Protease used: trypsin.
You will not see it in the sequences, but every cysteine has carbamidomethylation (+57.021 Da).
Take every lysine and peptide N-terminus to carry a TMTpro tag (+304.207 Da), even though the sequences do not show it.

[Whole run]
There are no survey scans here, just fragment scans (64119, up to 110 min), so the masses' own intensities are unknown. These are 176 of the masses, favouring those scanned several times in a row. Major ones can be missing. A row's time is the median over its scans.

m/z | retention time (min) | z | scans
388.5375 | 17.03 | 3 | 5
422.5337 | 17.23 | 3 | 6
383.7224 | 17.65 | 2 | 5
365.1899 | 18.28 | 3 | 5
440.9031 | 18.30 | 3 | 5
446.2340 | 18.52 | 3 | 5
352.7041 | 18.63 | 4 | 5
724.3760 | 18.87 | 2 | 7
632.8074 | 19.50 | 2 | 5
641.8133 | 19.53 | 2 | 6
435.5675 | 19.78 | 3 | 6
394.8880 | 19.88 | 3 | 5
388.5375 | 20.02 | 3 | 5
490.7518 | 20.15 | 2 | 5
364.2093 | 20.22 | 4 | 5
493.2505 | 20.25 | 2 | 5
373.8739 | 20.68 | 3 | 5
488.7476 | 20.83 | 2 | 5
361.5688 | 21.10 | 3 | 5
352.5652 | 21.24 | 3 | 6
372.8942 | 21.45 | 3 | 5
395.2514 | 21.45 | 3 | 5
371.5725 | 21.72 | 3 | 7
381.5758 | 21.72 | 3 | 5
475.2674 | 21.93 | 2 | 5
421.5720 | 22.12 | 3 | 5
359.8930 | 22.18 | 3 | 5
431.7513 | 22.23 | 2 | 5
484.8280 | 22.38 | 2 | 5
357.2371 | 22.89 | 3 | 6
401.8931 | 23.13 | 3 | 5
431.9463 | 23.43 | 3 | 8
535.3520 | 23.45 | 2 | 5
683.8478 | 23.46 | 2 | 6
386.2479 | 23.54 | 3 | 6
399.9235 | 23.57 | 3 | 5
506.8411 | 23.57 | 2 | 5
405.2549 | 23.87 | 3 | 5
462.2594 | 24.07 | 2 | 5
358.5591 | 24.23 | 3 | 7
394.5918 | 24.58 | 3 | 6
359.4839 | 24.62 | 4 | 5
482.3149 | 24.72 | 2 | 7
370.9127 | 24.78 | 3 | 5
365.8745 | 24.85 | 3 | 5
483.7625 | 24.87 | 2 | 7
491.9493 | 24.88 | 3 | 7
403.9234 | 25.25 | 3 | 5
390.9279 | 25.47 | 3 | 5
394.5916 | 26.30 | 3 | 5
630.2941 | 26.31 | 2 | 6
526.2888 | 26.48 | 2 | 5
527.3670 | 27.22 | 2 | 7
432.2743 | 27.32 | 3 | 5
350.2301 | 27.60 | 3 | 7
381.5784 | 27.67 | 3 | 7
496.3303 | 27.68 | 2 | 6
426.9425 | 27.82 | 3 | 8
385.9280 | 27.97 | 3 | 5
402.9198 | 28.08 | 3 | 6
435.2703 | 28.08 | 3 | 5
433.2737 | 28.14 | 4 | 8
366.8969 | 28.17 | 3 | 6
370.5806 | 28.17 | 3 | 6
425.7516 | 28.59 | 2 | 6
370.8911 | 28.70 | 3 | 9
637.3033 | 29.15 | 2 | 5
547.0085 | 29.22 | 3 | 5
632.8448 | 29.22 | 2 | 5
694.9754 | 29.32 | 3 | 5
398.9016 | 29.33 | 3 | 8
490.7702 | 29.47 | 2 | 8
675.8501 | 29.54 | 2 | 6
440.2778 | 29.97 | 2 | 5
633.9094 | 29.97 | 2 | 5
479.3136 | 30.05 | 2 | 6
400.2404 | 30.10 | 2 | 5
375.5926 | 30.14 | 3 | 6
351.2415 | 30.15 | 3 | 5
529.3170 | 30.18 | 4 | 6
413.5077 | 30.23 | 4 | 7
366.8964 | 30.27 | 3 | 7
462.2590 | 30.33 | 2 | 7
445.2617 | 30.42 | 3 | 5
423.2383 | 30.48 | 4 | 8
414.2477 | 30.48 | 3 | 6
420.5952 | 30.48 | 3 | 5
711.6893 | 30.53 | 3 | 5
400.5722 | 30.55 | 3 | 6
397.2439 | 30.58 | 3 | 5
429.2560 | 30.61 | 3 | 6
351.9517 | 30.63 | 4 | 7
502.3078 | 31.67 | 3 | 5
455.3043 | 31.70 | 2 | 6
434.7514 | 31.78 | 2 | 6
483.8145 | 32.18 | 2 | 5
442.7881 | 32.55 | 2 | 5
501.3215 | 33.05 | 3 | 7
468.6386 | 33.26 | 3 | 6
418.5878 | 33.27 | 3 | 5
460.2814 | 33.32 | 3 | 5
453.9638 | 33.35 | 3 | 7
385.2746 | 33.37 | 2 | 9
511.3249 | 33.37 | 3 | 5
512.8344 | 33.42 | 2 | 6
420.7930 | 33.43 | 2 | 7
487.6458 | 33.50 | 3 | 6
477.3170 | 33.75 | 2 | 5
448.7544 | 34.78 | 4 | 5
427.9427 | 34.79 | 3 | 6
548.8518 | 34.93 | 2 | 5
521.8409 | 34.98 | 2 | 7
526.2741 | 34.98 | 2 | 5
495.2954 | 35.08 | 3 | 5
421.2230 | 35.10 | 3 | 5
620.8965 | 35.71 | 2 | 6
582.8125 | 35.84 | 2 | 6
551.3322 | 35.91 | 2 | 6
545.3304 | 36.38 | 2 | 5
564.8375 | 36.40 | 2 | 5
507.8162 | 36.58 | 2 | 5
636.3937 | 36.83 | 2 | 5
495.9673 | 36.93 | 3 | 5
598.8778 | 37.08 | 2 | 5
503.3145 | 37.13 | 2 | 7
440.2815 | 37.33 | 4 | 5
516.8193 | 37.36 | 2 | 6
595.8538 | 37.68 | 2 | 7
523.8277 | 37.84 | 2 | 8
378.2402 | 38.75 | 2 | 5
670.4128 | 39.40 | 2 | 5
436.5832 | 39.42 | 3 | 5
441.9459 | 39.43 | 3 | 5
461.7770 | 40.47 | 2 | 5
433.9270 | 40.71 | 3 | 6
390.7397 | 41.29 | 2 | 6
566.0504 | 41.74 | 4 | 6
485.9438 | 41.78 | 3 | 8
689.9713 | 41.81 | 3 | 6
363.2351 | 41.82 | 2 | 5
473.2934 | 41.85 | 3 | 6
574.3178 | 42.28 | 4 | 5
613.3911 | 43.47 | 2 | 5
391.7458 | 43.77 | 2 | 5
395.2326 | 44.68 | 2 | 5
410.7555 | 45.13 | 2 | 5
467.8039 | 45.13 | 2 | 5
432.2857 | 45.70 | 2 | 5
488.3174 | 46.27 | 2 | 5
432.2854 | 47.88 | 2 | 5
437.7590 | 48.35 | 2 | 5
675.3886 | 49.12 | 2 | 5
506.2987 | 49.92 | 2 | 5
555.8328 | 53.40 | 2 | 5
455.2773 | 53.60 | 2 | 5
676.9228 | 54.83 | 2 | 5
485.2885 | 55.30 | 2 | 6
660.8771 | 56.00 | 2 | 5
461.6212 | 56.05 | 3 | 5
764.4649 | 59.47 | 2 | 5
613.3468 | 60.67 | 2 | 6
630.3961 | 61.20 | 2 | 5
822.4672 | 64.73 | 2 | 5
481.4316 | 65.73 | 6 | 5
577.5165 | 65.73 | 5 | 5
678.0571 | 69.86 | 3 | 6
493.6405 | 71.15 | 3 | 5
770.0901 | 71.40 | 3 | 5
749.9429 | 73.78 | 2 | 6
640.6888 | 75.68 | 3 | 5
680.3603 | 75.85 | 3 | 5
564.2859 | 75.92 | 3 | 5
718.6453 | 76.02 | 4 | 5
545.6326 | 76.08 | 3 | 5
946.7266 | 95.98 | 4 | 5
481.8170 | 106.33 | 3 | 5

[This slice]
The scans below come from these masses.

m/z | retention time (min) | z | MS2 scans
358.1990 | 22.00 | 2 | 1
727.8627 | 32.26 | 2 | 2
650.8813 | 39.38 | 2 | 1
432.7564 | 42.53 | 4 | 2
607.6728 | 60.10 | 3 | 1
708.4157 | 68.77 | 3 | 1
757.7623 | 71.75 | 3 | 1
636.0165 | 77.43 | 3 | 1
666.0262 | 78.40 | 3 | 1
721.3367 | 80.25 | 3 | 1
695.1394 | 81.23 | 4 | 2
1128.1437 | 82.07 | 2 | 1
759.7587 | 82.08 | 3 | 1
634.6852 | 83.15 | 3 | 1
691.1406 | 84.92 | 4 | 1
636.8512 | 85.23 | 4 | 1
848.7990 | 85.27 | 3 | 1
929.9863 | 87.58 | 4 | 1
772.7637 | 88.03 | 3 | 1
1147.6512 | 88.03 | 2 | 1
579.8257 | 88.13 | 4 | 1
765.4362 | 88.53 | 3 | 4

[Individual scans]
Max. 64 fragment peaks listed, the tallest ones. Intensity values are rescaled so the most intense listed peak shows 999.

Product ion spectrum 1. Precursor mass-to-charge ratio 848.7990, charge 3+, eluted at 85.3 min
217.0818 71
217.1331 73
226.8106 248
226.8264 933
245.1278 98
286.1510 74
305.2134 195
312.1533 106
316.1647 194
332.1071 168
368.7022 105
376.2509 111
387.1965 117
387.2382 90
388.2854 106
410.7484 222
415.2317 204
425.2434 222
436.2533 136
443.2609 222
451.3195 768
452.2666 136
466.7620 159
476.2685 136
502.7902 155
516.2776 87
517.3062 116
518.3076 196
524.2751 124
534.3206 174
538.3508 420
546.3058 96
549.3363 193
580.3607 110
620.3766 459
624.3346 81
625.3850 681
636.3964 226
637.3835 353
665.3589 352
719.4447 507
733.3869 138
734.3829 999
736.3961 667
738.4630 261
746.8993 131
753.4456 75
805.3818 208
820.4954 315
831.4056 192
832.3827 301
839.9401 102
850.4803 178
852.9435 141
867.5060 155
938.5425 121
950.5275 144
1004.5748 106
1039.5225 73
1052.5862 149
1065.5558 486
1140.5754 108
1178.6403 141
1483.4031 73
Annotation: 451.3195 y1 +K; 538.3508 y2 +S; 625.3850 y3 +S; 738.4630 y4 +L; 867.5060 y5 +E; 938.5425 y6 +A; 1052.5862 y7 +N; 376.2509 b1 +A; 534.3206 b3 +SA; 665.3589 b4 +M; 736.3961 b5 +A; 950.5275 b7 +IT; 1065.5558 b8 +D; 1178.6403 b9 +I; 850.4803 y5-NH3; 839.9401 y13-NH3^2; 305.2134 cleaved tag
Ranked matches: {"ASAMAITDISNLNAELSSK": "confident"}

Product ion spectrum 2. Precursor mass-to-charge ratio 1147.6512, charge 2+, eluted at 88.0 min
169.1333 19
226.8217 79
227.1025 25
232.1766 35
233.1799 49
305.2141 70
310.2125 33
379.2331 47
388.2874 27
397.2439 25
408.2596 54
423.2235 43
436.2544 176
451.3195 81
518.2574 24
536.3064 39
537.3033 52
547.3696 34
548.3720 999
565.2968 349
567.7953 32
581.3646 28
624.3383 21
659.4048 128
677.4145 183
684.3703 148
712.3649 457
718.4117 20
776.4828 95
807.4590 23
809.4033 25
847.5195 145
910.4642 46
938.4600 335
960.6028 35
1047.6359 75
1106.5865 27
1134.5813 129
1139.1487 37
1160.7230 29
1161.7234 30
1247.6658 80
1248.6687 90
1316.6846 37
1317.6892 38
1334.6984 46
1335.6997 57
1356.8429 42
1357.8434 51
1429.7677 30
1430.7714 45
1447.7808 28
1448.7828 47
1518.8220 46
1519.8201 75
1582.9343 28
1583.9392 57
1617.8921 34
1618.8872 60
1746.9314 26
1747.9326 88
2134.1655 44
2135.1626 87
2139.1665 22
Annotation: 451.3195 y1 +K; 548.3720 y2 +P; 677.4145 y3 +E; 776.4828 y4 +V; 847.5195 y5 +A; 960.6028 y6 +I; 1047.6359 y7 +S; 1160.7230 y8 +I; 1356.8429 y10 +PV; 1582.9343 y12 +PE; 436.2544 b1 +M; 565.2968 b2 +E; 712.3649 b3 +F; 938.4600 b5 +PE; 1134.5813 b7 +PV; 1247.6658 b8 +I; 1334.6984 b9 +S; 1447.7808 b10 +I; 1518.8220 b11 +A; 1617.8921 b12 +V; 1746.9314 b13 +E; 659.4048 y3-H2O; 1316.6846 b9-H2O; 1429.7677 b10-H2O; 408.2596 a1; 537.3033 a2; 684.3703 a3; 910.4642 a5; 1106.5865 a7; 227.1025 internal-PE; 310.2125 internal-PVI; 397.2439 internal-PVIS; 423.2235 internal-PEPV; 536.3064 internal-PEPVI; 581.3646 internal-PVISIA; 305.2141 cleaved tag; 1161.7234 y8 isotope; 1248.6687 b8 isotope; 1317.6892 b9-H2O isotope; 1335.6997 b9 isotope; 1357.8434 y10 isotope; 1430.7714 b10-H2O isotope; 1448.7828 b10 isotope; 1519.8201 b11 isotope; 1618.8872 b12 isotope
Ranked matches: {"MEFPEPVISIAVEPK": "confident"}

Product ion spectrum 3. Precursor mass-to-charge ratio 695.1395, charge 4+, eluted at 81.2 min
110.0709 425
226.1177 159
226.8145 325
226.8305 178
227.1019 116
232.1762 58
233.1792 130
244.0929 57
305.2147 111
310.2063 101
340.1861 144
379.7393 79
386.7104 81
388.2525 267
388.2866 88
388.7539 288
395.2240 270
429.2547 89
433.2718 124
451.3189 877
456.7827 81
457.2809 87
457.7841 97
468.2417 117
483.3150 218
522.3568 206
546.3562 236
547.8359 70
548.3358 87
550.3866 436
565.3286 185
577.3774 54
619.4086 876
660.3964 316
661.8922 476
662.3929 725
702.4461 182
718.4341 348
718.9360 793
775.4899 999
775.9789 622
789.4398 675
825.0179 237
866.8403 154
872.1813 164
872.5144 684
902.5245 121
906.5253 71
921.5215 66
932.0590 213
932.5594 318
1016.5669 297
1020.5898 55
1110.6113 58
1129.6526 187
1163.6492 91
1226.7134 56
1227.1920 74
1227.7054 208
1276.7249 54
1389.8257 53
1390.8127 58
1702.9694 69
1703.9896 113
Annotation: 451.3189 y1 +K; 522.3568 y2 +A; 619.4086 y3 +P; 310.2063 y3^2; 1110.6113 y8; 433.2718 b2 +AG; 546.3562 b3 +L; 660.3964 b4 +N; 789.4398 b5 +E; 902.5245 b6 +I; 1016.5669 b7 +N; 1129.6526 b8 +L; 1226.7134 b9 +P; 702.4461 y4-CH4SO; 1163.6492 y9-H2O; 340.1861 internal-LPE; 468.2417 internal-PELQ; 305.2147 cleaved tag
Ranked matches: {"AGLNEINLPELQAGSSIM[Oxidation]PAK": "confident"}

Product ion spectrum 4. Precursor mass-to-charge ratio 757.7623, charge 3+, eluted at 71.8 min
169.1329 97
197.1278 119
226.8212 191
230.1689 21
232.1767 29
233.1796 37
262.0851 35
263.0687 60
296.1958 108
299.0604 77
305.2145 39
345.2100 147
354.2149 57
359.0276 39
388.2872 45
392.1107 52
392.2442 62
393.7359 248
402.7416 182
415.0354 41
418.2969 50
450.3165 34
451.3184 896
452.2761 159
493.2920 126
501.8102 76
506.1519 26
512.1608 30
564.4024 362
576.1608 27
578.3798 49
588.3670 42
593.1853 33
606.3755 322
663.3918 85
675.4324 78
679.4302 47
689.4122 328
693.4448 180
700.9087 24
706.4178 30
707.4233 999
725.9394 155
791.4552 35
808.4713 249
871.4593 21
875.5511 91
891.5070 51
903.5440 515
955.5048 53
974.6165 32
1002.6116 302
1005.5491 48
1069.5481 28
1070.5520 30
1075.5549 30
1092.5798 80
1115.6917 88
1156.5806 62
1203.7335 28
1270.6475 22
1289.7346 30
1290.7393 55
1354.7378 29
Annotation: 451.3184 y1 +K; 564.4024 y2 +I; 693.4448 y3 +E; 808.4713 y4 +D; 955.5048 y5 +M[Oxidation]; 1069.5481 y6 +N; 1156.5806 y7 +S; 392.2442 b1 +S; 493.2920 b2 +T; 606.3755 b3 +L; 707.4233 b4 +T; 903.5440 b6 +PV; 1002.6116 b7 +V; 1115.6917 b8 +I; 675.4324 y3-H2O; 891.5070 y5-CH4SO; 1005.5491 y6-CH4SO; 1092.5798 y7-CH4SO; 588.3670 b3-H2O; 689.4122 b4-H2O; 578.3798 a3; 679.4302 a4; 875.5511 a6; 974.6165 a7; 169.1329 internal-PV-CO; 197.1278 internal-PV; 262.0851 internal-NM[Oxidation]; 263.0687 internal-M[Oxidation]D; 296.1958 internal-PVV; 392.1107 internal-M[Oxidation]DE; 506.1519 internal-NM[Oxidation]DE; 305.2145 cleaved tag; 1070.5520 y6 isotope
Ranked matches: {"STLTPVVISNM[Oxidation]DEIK": "confident"}

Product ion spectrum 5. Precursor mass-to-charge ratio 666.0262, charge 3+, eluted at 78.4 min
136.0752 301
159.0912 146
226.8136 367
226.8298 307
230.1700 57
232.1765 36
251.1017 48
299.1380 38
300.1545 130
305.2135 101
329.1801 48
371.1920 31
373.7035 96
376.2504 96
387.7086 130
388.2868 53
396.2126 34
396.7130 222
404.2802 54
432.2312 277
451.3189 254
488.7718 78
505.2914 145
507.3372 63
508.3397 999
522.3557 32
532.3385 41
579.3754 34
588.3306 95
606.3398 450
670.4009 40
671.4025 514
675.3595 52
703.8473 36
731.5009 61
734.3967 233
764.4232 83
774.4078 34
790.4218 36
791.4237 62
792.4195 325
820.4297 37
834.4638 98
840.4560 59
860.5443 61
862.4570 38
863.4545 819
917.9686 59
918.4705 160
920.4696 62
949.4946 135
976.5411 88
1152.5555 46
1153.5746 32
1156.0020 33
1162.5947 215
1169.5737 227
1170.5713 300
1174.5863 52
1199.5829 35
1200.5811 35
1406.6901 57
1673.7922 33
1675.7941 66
Annotation: 451.3189 y1 +K; 508.3397 y2 +G; 671.4025 y3 +Y; 834.4638 y4 +Y; 949.4946 y5 +D; 376.2504 b1 +A; 505.2914 b2 +E; 606.3398 b3 +T; 792.4195 b4 +W; 863.4545 b5 +A; 976.5411 b6 +L; 1162.5947 b8 +AD; 588.3306 b3-H2O; 774.4078 b4-H2O; 764.4232 a4; 300.1545 internal-LAD; 371.1920 internal-ALAD; 136.0752 imm. Y; 159.0912 imm. W; 305.2135 cleaved tag
Ranked matches: {"AETWALADYYGK": "confident"}

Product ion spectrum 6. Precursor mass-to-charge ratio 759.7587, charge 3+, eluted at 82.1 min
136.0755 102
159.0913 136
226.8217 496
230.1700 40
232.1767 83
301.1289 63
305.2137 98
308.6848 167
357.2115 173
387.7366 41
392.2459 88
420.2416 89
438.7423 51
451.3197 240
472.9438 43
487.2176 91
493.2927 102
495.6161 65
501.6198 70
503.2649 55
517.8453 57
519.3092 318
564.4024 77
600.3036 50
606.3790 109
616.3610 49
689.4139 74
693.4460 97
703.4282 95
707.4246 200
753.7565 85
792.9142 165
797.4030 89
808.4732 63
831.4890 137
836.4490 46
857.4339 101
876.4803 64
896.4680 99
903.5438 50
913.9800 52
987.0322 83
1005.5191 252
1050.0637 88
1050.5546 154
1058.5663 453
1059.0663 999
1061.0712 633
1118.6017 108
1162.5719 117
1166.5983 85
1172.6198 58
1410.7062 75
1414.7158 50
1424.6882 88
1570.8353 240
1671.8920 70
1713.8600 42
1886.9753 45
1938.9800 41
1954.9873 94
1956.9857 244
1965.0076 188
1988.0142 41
Compared with scan 4, the neutral mass is about 5.99 Da heavier. Shared peaks include scan 4's b1, b2, b3, b4, b6, y1, y2 and y3. Shifted by that mass: scan 4's y7 to 1162.5719.
Annotation: 451.3197 y1 +K; 564.4024 y2 +I; 693.4460 y3 +E; 1162.5719 y7; 1570.8353 y11; 1671.8920 y12 +T; 836.4490 y12^2; 392.2459 b1 +S; 493.2927 b2 +T; 606.3790 b3 +L; 707.4246 b4 +T; 903.5438 b6 +PV; 1713.8600 b13; 689.4139 b4-H2O; 753.7565 p-H2O^3; 305.2137 cleaved tag
Ranked matches: {"STLTPVVISNMDEIK with a sodium ion in place of a proton (+21.982 Da) (unlocalised)": "probable"}

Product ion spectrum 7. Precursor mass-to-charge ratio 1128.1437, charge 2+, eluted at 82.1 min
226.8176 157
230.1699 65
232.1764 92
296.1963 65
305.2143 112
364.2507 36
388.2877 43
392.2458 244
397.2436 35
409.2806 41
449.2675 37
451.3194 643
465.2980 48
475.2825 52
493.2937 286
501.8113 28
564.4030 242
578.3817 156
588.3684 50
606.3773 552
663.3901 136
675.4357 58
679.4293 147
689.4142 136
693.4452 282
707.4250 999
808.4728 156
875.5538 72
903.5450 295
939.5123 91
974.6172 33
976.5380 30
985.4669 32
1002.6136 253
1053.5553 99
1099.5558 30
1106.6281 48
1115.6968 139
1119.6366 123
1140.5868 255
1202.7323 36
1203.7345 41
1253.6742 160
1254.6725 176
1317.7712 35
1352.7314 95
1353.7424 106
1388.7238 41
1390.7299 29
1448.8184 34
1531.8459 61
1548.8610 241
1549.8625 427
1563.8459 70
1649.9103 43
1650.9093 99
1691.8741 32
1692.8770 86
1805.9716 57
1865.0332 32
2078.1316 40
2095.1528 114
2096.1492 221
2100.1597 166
Against scan 4, the neutral mass is about 15.99 Da lighter. Shared peaks include scan 4's b4, b6, b7, b8, y1, y2, y3 and y4. Shifted by that mass: that scan's y5 to 939.5123, y6 to 1053.5553, y7 to 1140.5868.
Annotation: 451.3194 y1 +K; 564.4030 y2 +I; 693.4452 y3 +E; 808.4728 y4 +D; 939.5123 y5 +M; 1053.5553 y6 +N; 1140.5868 y7 +S; 1253.6742 y8 +I; 1352.7314 y9 +V; 1548.8610 y11 +PV; 1649.9103 y12 +T; 392.2458 b1 +S; 493.2937 b2 +T; 606.3773 b3 +L; 707.4250 b4 +T; 903.5450 b6 +PV; 1002.6136 b7 +V; 1115.6968 b8 +I; 1202.7323 b9 +S; 1691.8741 b13; 675.4357 y3-H2O; 1531.8459 y11-NH3; 475.2825 b2-H2O; 588.3684 b3-H2O; 689.4142 b4-H2O; 364.2507 a1; 465.2980 a2; 578.3817 a3; 679.4293 a4; 875.5538 a6; 974.6172 a7; 1119.6366 p-NH3^2; 296.1963 internal-PVV; 397.2436 internal-TPVV; 409.2806 internal-PVVI; 305.2143 cleaved tag; 1203.7345 b9 isotope; 1254.6725 y8 isotope; 1353.7424 y9 isotope; 1549.8625 y11 isotope
Ranked matches: {"STLTPVVISNMDEIK": "confident"}

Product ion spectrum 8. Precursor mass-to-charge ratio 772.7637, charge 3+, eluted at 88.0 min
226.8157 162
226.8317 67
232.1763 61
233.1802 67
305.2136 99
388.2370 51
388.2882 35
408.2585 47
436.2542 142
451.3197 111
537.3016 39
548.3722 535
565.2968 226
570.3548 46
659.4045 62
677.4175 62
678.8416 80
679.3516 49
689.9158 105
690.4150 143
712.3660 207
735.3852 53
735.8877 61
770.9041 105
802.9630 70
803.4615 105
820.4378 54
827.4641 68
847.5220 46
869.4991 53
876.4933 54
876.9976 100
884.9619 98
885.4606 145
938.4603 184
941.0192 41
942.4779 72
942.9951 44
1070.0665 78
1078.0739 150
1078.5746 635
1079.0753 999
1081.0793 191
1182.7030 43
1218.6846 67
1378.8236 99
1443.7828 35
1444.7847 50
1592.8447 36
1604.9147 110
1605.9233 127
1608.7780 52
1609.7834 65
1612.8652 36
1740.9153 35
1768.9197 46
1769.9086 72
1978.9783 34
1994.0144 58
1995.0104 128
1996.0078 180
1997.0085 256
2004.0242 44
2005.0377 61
Against scan 2, this peptide measures about 21.98 Da heavier. The peaks in common include that scan's b1, b2, b3, b5, y1 and y2. Moved by the same mass: scan 2's b13 to 1768.9197, y5 to 869.4991, y8 to 1182.7030, y10 to 1378.8236, y12 to 1604.9147.
Annotation: 451.3197 y1 +K; 548.3722 y2 +P; 869.4991 y5 +AVE[Cation:Na]; 1182.7030 y8 +ISI; 1378.8236 y10 +PV; 689.9158 y10^2; 1604.9147 y12 +PE; 802.9630 y12^2; 876.4933 y13^2 +F; 941.0192 y14^2 +E; 436.2542 b1 +M; 565.2968 b2 +E; 712.3660 b3 +F; 938.4603 b5 +PE; 1768.9197 b13; 408.2585 a1; 537.3016 a2; 1740.9153 a13; 305.2136 cleaved tag; 690.4150 y10^2 isotope; 803.4615 y12^2 isotope; 876.9976 y13^2 isotope; 1605.9233 y12 isotope; 1769.9086 b13 isotope
Ranked matches: {"MEFPEPVISIAVEPK with a sodium ion in place of a proton (+21.982 Da); the site is not settled": "probable"}

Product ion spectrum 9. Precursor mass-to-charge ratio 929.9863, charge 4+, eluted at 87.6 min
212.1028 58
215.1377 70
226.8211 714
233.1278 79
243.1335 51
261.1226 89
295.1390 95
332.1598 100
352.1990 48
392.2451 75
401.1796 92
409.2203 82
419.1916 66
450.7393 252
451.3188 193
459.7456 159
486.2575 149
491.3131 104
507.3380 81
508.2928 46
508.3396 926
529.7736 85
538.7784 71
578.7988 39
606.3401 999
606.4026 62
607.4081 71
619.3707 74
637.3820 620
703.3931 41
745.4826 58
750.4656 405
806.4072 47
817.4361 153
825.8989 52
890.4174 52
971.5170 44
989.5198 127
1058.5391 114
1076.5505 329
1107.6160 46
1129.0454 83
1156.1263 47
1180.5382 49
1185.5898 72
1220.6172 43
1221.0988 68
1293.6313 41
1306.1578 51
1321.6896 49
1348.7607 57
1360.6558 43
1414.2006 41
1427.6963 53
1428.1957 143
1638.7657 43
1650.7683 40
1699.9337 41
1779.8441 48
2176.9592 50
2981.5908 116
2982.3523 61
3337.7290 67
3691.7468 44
Annotation: 451.3188 y1 +K; 508.3396 y2 +G; 637.3820 y3 +E; 750.4656 y4 +L; 1107.6160 y7 +DEI; 1348.7607 y10 +AGI; 392.2451 b1 +S; 491.3131 b2 +V; 606.3401 b3 +D; 703.3931 b4 +P; 817.4361 b5 +N; 989.5198 b7 +TA; 1076.5505 b8 +S; 1427.6963 b24^2; 619.3707 y3-H2O; 971.5170 b7-H2O; 1058.5391 b8-H2O; 212.1028 internal-PN; 215.1377 internal-EI-CO; 233.1278 internal-PY-CO; 243.1335 internal-EI; 261.1226 internal-PY; 332.1598 internal-PYA; 419.1916 internal-ASPY; 1428.1957 b24^2 isotope
Ranked matches: {"SVDPNTASPYASYLQYGHIAGIDEILEGK": "confident"}

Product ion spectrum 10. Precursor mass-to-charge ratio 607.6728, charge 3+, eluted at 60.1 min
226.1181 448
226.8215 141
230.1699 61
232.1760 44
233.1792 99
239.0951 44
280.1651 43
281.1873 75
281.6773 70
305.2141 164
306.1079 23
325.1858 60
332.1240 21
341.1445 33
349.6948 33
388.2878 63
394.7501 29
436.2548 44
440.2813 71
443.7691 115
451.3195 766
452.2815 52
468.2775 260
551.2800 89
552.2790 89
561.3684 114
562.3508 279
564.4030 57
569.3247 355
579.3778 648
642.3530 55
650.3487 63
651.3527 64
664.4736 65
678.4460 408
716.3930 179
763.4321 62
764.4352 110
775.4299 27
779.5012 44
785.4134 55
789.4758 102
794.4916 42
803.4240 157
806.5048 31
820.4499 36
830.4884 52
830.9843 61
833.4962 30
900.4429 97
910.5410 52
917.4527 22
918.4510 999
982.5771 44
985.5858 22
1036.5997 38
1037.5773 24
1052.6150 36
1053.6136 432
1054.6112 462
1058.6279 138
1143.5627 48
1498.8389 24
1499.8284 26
Annotation: 451.3195 y1 +K; 579.3778 y2 +Q; 678.4460 y3 +V; 806.5048 y4 +Q; 452.2815 y5^2 +P; 468.2775 b1 +Y; 569.3247 b2 +T; 716.3930 b3 +F; 803.4240 b4 +S; 918.4510 b5 +D; 1143.5627 b7 +PQ; 561.3684 y2-H2O; 562.3508 y2-NH3; 281.6773 y2-NH3^2; 789.4758 y4-NH3; 443.7691 y5-NH3^2; 785.4134 b4-H2O; 900.4429 b5-H2O; 440.2813 a1; 775.4299 a4; 226.1181 internal-PQ; 325.1858 internal-PQV; 341.1445 internal-DPQ; 305.2141 cleaved tag
Ranked matches: {"YTFSDPQVQK": "confident"}

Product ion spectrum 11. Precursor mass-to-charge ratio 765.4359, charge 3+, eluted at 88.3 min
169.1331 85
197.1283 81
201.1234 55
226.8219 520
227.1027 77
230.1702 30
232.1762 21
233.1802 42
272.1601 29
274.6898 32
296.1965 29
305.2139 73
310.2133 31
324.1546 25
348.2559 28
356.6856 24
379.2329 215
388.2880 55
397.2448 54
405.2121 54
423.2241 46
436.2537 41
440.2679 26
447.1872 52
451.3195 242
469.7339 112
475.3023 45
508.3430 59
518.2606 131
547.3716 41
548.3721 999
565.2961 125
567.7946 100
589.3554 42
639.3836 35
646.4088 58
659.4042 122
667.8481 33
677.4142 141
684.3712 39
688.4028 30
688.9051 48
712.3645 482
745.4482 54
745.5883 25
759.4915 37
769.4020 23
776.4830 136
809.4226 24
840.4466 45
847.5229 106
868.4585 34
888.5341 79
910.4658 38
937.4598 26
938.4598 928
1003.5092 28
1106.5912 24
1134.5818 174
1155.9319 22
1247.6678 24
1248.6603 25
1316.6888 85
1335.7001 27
The same neutral mass as scan 2, in a different charge state and at about the same time. Recurring here: scan 2's b5, b7, b8, y1, y2, y3, y4 and y5.
Annotation: 451.3195 y1 +K; 548.3721 y2 +P; 274.6898 y2^2; 677.4142 y3 +E; 776.4830 y4 +V; 847.5229 y5 +A; 436.2537 b1 +M; 565.2961 b2 +E; 712.3645 b3 +F; 809.4226 b4 +P; 938.4598 b5 +E; 1134.5818 b7 +PV; 1247.6678 b8 +I; 659.4042 y3-H2O; 1316.6888 b9-H2O; 684.3712 a3; 910.4658 a5; 1106.5912 a7; 169.1331 internal-PV-CO; 197.1283 internal-PV; 201.1234 internal-IS; 227.1027 internal-PE; 272.1601 internal-SIA; 310.2133 internal-PVI; 324.1546 internal-PEP; 397.2448 internal-PVIS; 423.2241 internal-PEPV; 305.2139 cleaved tag; 1248.6603 b8 isotope
Ranked matches: {"MEFPEPVISIAVEPK": "confident"}

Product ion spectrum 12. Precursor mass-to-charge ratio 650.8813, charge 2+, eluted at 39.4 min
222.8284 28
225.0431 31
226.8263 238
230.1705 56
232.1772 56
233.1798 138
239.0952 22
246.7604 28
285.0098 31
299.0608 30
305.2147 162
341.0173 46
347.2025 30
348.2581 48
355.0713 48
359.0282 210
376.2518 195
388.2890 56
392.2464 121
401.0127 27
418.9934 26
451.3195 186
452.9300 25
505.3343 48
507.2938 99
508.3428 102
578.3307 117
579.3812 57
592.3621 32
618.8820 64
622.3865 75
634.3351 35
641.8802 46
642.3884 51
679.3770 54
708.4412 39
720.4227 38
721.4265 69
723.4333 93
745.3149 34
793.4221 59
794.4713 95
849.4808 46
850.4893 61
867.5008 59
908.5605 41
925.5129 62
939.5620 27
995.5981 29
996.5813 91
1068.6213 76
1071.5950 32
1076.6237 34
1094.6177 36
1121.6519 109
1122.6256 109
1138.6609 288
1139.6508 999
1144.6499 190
Annotation: 451.3195 y1 +K; 508.3428 y2 +G; 622.3865 y3 +N; 723.4333 y4 +T; 794.4713 y5 +A; 925.5129 y6 +M; 376.2518 b1 +A; 507.2938 b2 +M; 578.3307 b3 +A; 679.3770 b4 +T; 793.4221 b5 +N; 348.2581 a1; 641.8802 p-H2O^2; 305.2147 cleaved tag
Ranked matches: {"AMATNGK": "confident"}

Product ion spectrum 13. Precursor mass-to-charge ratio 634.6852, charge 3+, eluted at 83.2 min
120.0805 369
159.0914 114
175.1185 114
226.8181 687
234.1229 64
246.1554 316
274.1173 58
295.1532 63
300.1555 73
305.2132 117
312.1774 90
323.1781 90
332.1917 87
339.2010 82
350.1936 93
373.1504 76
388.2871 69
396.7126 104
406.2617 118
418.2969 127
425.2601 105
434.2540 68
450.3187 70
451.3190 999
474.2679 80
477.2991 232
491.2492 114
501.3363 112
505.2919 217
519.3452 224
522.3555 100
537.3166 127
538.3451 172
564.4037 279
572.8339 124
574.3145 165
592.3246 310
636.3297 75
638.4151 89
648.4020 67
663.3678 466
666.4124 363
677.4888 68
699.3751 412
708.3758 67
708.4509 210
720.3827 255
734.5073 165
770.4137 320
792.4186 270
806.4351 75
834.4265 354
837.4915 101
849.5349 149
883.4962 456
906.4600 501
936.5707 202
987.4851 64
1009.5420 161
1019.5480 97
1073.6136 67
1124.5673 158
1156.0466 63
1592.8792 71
Annotation: 175.1185 y1 +R; 246.1554 y2 +A; 474.2679 y4 +LD; 699.3751 y6 +PQ; 350.1936 y6^2; 770.4137 y7 +A; 883.4962 y8 +I; 406.2617 b1 +T; 477.2991 b2 +A; 663.3678 b3 +W; 792.4186 b4 +E; 906.4600 b5 +N; 1019.5480 b6 +I; 300.1555 internal-LDA; 339.2010 internal-PQL; 159.0914 imm. W; 305.2132 cleaved tag
Ranked matches: {"TAWENIIAPQLDAR": "confident"}
Probable second peptide in the scan: EASAGNFADLLAHSDGLIK/4 at m/z 635.10, with 451.3190 y1; 505.2919 b2; 564.4037 y2; 592.3246 b3; 677.4888 y3; 720.3827 b5; 734.5073 y4; 834.4265 b6; 849.5349 y5; 936.5707 y6

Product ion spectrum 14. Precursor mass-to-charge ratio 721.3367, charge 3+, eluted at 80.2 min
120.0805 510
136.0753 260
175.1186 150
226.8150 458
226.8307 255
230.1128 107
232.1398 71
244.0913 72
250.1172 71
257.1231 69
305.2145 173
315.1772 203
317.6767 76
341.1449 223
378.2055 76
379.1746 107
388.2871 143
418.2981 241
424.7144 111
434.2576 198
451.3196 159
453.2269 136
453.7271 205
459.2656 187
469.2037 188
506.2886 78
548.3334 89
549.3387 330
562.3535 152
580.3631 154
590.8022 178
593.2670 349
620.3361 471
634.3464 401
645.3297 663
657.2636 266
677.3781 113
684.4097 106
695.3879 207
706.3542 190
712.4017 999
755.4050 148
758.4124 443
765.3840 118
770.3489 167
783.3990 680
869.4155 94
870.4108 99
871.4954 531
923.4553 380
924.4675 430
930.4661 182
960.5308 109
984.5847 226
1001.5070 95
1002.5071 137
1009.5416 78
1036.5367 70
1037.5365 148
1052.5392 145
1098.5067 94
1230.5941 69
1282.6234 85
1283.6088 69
Annotation: 175.1186 y1 +R; 232.1398 y2 +G; 379.1746 y3 +M[Oxidation]; 657.2636 y5 +YD; 770.3489 y6 +I; 434.2576 b1 +E; 620.3361 b2 +W; 783.3990 b3 +Y; 930.4661 b4 +F; 1001.5070 b5 +A; 315.1772 y3-CH4SO; 593.2670 y5-CH4SO; 706.3542 y6-CH4SO; 869.4155 y7-CH4SO; 765.3840 b3-H2O; 755.4050 a3; 120.0805 imm. F; 136.0753 imm. Y; 305.2145 cleaved tag
Ranked matches: {"EWYFANNYIYDM[Oxidation]GR": "confident"}

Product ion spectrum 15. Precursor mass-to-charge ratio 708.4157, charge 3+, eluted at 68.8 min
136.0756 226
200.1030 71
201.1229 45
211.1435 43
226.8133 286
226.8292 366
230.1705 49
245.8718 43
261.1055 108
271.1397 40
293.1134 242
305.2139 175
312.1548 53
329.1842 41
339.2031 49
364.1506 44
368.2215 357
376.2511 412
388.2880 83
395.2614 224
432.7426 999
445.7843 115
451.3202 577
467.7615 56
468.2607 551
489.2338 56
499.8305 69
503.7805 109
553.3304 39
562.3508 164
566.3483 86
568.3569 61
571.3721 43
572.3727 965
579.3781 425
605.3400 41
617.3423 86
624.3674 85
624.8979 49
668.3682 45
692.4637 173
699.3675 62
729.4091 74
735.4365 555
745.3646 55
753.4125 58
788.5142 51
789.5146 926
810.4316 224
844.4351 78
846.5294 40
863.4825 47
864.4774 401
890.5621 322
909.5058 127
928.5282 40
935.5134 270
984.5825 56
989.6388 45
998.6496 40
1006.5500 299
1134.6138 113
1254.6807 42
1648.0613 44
Annotation: 451.3202 y1 +K; 579.3781 y2 +Q; 692.4637 y3 +L; 789.5146 y4 +P; 395.2614 y4^2; 890.5621 y5 +T; 445.7843 y5^2; 989.6388 y6 +V; 376.2511 b1 +A; 572.3727 b3 +PV; 735.4365 b4 +Y; 864.4774 b5 +E; 935.5134 b6 +A; 1006.5500 b7 +A; 1134.6138 b8 +Q; 562.3508 y2-NH3; 200.1030 internal-AQ; 201.1229 internal-VT; 211.1435 internal-PL; 271.1397 internal-AAQ; 293.1134 internal-YE; 329.1842 internal-QVT; 339.2031 internal-PLQ; 364.1506 internal-YEA; 489.2338 internal-PVYE; 136.0756 imm. Y; 305.2139 cleaved tag
Ranked matches: {"APVYEAAQVTPLQK": "confident"}

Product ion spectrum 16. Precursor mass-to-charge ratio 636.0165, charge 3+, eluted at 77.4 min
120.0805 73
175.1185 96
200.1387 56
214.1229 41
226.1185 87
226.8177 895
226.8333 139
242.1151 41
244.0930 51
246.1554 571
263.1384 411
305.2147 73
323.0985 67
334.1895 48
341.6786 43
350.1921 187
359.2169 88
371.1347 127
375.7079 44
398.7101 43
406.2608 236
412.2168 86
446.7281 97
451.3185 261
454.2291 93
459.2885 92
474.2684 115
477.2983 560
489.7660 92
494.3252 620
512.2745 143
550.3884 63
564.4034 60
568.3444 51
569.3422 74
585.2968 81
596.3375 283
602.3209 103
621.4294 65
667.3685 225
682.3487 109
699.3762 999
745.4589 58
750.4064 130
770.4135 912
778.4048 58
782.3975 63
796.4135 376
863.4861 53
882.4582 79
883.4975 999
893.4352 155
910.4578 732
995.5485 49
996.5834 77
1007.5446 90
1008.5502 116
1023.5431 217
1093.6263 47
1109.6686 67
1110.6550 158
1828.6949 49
Against scan 13, this peptide measures about 3.99 Da heavier. Shared peaks include that scan's b2, y1, y2, y4, y6, y6^2, y7 and y8. Shifted by that mass: that scan's b3 to 667.3685, b4 to 796.4135, b5 to 910.4578, b6 to 1023.5431.
Annotation: 175.1185 y1 +R; 246.1554 y2 +A; 474.2684 y4 +LD; 602.3209 y5 +Q; 699.3762 y6 +P; 350.1921 y6^2; 770.4135 y7 +A; 883.4975 y8 +I; 996.5834 y9 +I; 406.2608 b1 +T; 477.2983 b2 +A; 667.3685 b3 +W[Trp->Kynurenin]; 796.4135 b4 +E; 910.4578 b5 +N; 1023.5431 b6 +I; 585.2968 y5-NH3; 682.3487 y6-NH3; 341.6786 y6-NH3^2; 459.2885 b2-H2O; 778.4048 b4-H2O; 893.4352 b5-NH3; 882.4582 a5; 995.5485 a6; 226.1185 internal-PQ; 244.0930 internal-EN; 454.2291 internal-PQLD; 305.2147 cleaved tag
Ranked matches: {"TAW[Trp->Kynurenin]ENIIAPQLDAR": "probable"}

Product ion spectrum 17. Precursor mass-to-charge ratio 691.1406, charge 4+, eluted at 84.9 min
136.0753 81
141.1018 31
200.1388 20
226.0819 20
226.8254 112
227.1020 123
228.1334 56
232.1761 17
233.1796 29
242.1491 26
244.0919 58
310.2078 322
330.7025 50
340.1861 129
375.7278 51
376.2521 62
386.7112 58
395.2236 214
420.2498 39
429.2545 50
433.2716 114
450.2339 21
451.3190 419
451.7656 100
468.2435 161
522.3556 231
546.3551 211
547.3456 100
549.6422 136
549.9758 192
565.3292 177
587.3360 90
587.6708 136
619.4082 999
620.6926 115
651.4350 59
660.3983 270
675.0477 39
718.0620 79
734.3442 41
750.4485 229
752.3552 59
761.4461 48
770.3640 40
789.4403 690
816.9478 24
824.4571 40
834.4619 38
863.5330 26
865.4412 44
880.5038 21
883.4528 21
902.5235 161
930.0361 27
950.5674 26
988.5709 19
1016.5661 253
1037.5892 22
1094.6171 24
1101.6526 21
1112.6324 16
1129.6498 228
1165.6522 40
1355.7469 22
Against scan 3, the neutral mass is about 16.00 Da lighter. The peaks in common include that scan's b5, b6, b7, b8, y1, y2, y3 and y3^2. Shifted by that mass: that scan's y8 to 1094.6171.
Annotation: 451.3190 y1 +K; 522.3556 y2 +A; 619.4082 y3 +P; 310.2078 y3^2; 750.4485 y4 +M; 375.7278 y4^2; 863.5330 y5 +I; 950.5674 y6 +S; 1037.5892 y7 +S; 1094.6171 y8 +G; 1165.6522 y9 +A; 816.9478 y13^2; 376.2521 b1 +A; 433.2716 b2 +G; 546.3551 b3 +L; 660.3983 b4 +N; 789.4403 b5 +E; 902.5235 b6 +I; 1016.5661 b7 +N; 1129.6498 b8 +L; 1355.7469 b10 +PE; 1112.6324 b8-NH3; 761.4461 a5; 988.5709 a7; 1101.6526 a8; 200.1388 internal-LN-CO; 226.0819 internal-NE-H2O; 227.1020 internal-PE; 228.1334 internal-LN; 242.1491 internal-LQ; 244.0919 internal-NE; 340.1861 internal-LPE; 468.2435 internal-PELQ
Ranked matches: {"AGLNEINLPELQAGSSIMPAK": "confident"}

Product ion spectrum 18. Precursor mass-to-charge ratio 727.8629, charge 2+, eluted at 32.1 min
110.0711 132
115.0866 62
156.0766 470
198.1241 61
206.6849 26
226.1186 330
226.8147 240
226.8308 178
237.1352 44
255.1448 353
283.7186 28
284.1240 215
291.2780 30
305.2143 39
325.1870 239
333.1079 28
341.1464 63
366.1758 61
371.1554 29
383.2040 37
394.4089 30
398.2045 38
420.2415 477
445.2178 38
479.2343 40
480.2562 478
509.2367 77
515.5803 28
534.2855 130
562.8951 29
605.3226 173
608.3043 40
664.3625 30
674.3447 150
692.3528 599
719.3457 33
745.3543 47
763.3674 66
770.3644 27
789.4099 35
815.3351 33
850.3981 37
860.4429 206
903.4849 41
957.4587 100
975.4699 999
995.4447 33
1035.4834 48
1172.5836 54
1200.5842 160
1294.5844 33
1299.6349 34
Annotation: 156.0766 y1 +H; 255.1448 y2 +V; 383.2040 y3 +Q; 480.2562 y4 +P; 763.3674 y7 +PAD; 850.3981 y8 +S; 1035.4834 y10 +NA; 420.2415 b1 +N[Deamidated]; 534.2855 b2 +N; 605.3226 b3 +A; 692.3528 b4 +S; 789.4099 b5 +P; 860.4429 b6 +A; 975.4699 b7 +D; 1200.5842 b9 +PQ; 237.1352 y2-H2O; 366.1758 y3-NH3; 509.2367 y10-H2O^2; 674.3447 b4-H2O; 957.4587 b7-H2O; 664.3625 a4; 1172.5836 a9; 719.3457 p-NH3^2; 198.1241 internal-PQ-CO; 226.1186 internal-PQ; 284.1240 internal-PAD; 325.1870 internal-PQV; 341.1464 internal-DPQ; 371.1554 internal-SPAD; 608.3043 internal-PADPQV; 110.0711 imm. H; 305.2143 cleaved tag
Ranked matches: {"N[Deamidated]NASPADPQVH": "confident"}

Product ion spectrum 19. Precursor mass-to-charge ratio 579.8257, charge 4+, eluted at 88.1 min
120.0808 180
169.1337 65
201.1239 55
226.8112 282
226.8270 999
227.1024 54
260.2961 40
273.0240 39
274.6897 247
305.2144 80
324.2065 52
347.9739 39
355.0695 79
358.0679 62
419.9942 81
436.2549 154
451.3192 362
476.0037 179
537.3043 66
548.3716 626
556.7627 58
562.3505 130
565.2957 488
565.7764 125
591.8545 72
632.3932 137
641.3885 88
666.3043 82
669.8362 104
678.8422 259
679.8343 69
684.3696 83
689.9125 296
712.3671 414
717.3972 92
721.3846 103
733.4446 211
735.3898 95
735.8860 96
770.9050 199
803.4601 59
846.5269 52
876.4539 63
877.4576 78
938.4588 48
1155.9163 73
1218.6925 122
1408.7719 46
Same neutral mass as scan 8, in a different charge state and at about the same time. The peaks in common include that scan's b1, b2, b3, b5, y1, y2 and y10^2.
Annotation: 451.3192 y1 +K; 548.3716 y2 +P; 274.6897 y2^2; 591.8545 y8^2; 641.3885 y9^2 +V; 689.9125 y10^2 +P; 436.2549 b1 +M; 565.2957 b2 +E; 712.3671 b3 +F; 938.4588 b5 +PE; 537.3043 a2; 684.3696 a3; 201.1239 internal-IS; 227.1024 internal-PE; 120.0808 imm. F; 305.2144 cleaved tag
Ranked matches: {"MEFPEPVISIAVEPK + a sodium ion in place of a proton (+21.982 Da) (site open)": "probable"}

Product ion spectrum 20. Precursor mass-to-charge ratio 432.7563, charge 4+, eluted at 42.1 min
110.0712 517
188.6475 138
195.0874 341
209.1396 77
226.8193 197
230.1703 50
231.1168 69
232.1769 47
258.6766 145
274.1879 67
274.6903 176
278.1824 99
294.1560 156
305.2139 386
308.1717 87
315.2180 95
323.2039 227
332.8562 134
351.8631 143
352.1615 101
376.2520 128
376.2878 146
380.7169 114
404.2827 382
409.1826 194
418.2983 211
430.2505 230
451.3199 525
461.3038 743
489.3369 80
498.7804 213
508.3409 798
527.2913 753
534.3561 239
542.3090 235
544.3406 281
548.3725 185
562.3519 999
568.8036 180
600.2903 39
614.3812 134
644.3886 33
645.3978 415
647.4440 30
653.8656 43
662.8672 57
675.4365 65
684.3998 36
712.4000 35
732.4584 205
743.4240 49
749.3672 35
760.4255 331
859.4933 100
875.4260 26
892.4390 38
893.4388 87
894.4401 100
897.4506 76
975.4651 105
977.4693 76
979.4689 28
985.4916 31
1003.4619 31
Annotation: 451.3199 y1 +K; 508.3409 y2 +G; 645.3978 y3 +H; 323.2039 y3^2; 760.4255 y4 +D; 380.7169 y4^2; 859.4933 y5 +V; 430.2505 y5^2; 498.7804 y6^2 +H; 332.8562 y6^3; 527.2913 y7^2 +G; 351.8631 y7^3; 662.8672 y10^2 +GTI; 404.2827 b1 +V; 461.3038 b2 +G; 562.3519 b3 +T; 675.4365 b4 +I; 732.4584 b5 +G; 542.3090 b8^2 +HVD; 653.8656 y10-H2O^2; 544.3406 b3-H2O; 376.2878 a1; 534.3561 a3; 647.4440 a4; 195.0874 internal-GH; 294.1560 internal-GHV; 308.1717 internal-IGH; 352.1615 internal-HVD; 409.1826 internal-GHVD; 110.0712 imm. H; 305.2139 cleaved tag
Ranked matches: {"VGTIGHVDHGK": "confident"}

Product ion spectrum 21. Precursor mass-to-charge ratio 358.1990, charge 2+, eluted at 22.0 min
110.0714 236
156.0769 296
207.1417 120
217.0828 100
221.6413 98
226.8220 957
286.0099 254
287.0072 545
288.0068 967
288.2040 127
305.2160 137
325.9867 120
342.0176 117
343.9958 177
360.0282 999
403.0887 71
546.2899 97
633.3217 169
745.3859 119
Annotation: nothing assigned
Ranked matches: unknown

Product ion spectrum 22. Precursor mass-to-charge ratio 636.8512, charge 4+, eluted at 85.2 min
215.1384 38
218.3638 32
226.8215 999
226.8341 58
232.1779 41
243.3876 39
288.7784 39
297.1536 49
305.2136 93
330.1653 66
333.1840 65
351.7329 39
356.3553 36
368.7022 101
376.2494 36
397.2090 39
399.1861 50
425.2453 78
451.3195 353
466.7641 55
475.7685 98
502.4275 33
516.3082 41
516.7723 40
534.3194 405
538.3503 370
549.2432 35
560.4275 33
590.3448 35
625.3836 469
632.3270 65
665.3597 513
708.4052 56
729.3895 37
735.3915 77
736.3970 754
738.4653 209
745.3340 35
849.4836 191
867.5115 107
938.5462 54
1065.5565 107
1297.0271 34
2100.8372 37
The same neutral mass as scan 1, at another charge and at about the same time. Recurring here: scan 1's b5, b8, y1, y2, y3, y4, y5 and y6.
Annotation: 451.3195 y1 +K; 538.3503 y2 +S; 625.3836 y3 +S; 738.4653 y4 +L; 867.5115 y5 +E; 938.5462 y6 +A; 376.2494 b1 +A; 534.3194 b3 +SA; 665.3597 b4 +M; 736.3970 b5 +A; 849.4836 b6 +I; 1065.5565 b8 +TD; 516.3082 b3-H2O; 708.4052 a5; 215.1384 internal-IT; 330.1653 internal-ITD; 305.2136 cleaved tag
Ranked matches: {"ASAMAITDISNLNAELSSK": "confident"}

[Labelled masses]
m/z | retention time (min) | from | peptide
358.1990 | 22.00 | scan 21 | unknown
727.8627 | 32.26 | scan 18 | N[Deamidated]NASPADPQVH
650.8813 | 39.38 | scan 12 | AMATNGK
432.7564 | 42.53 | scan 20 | VGTIGHVDHGK
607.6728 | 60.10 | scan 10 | YTFSDPQVQK
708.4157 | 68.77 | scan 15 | APVYEAAQVTPLQK
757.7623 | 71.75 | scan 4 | STLTPVVISNM[Oxidation]DEIK
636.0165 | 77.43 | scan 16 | TAW[Trp->Kynurenin]ENIIAPQLDAR
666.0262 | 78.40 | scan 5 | AETWALADYYGK
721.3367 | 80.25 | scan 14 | EWYFANNYIYDM[Oxidation]GR
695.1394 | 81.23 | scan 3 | AGLNEINLPELQAGSSIM[Oxidation]PAK
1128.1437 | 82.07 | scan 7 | STLTPVVISNMDEIK
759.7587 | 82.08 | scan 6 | STLTPVVISNMDEIK + a sodium ion in place of a proton (+21.982 Da) (site open)
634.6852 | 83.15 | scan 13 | TAWENIIAPQLDAR
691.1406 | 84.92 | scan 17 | AGLNEINLPELQAGSSIMPAK
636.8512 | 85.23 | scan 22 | ASAMAITDISNLNAELSSK
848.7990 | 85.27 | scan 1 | ASAMAITDISNLNAELSSK
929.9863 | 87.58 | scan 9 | SVDPNTASPYASYLQYGHIAGIDEILEGK
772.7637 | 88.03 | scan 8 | MEFPEPVISIAVEPK plus a sodium ion in place of a proton (+21.982 Da), site not determined
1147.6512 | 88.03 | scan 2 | MEFPEPVISIAVEPK
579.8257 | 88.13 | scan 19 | MEFPEPVISIAVEPK + a sodium ion in place of a proton (+21.982 Da) (site open)
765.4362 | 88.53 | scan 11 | MEFPEPVISIAVEPK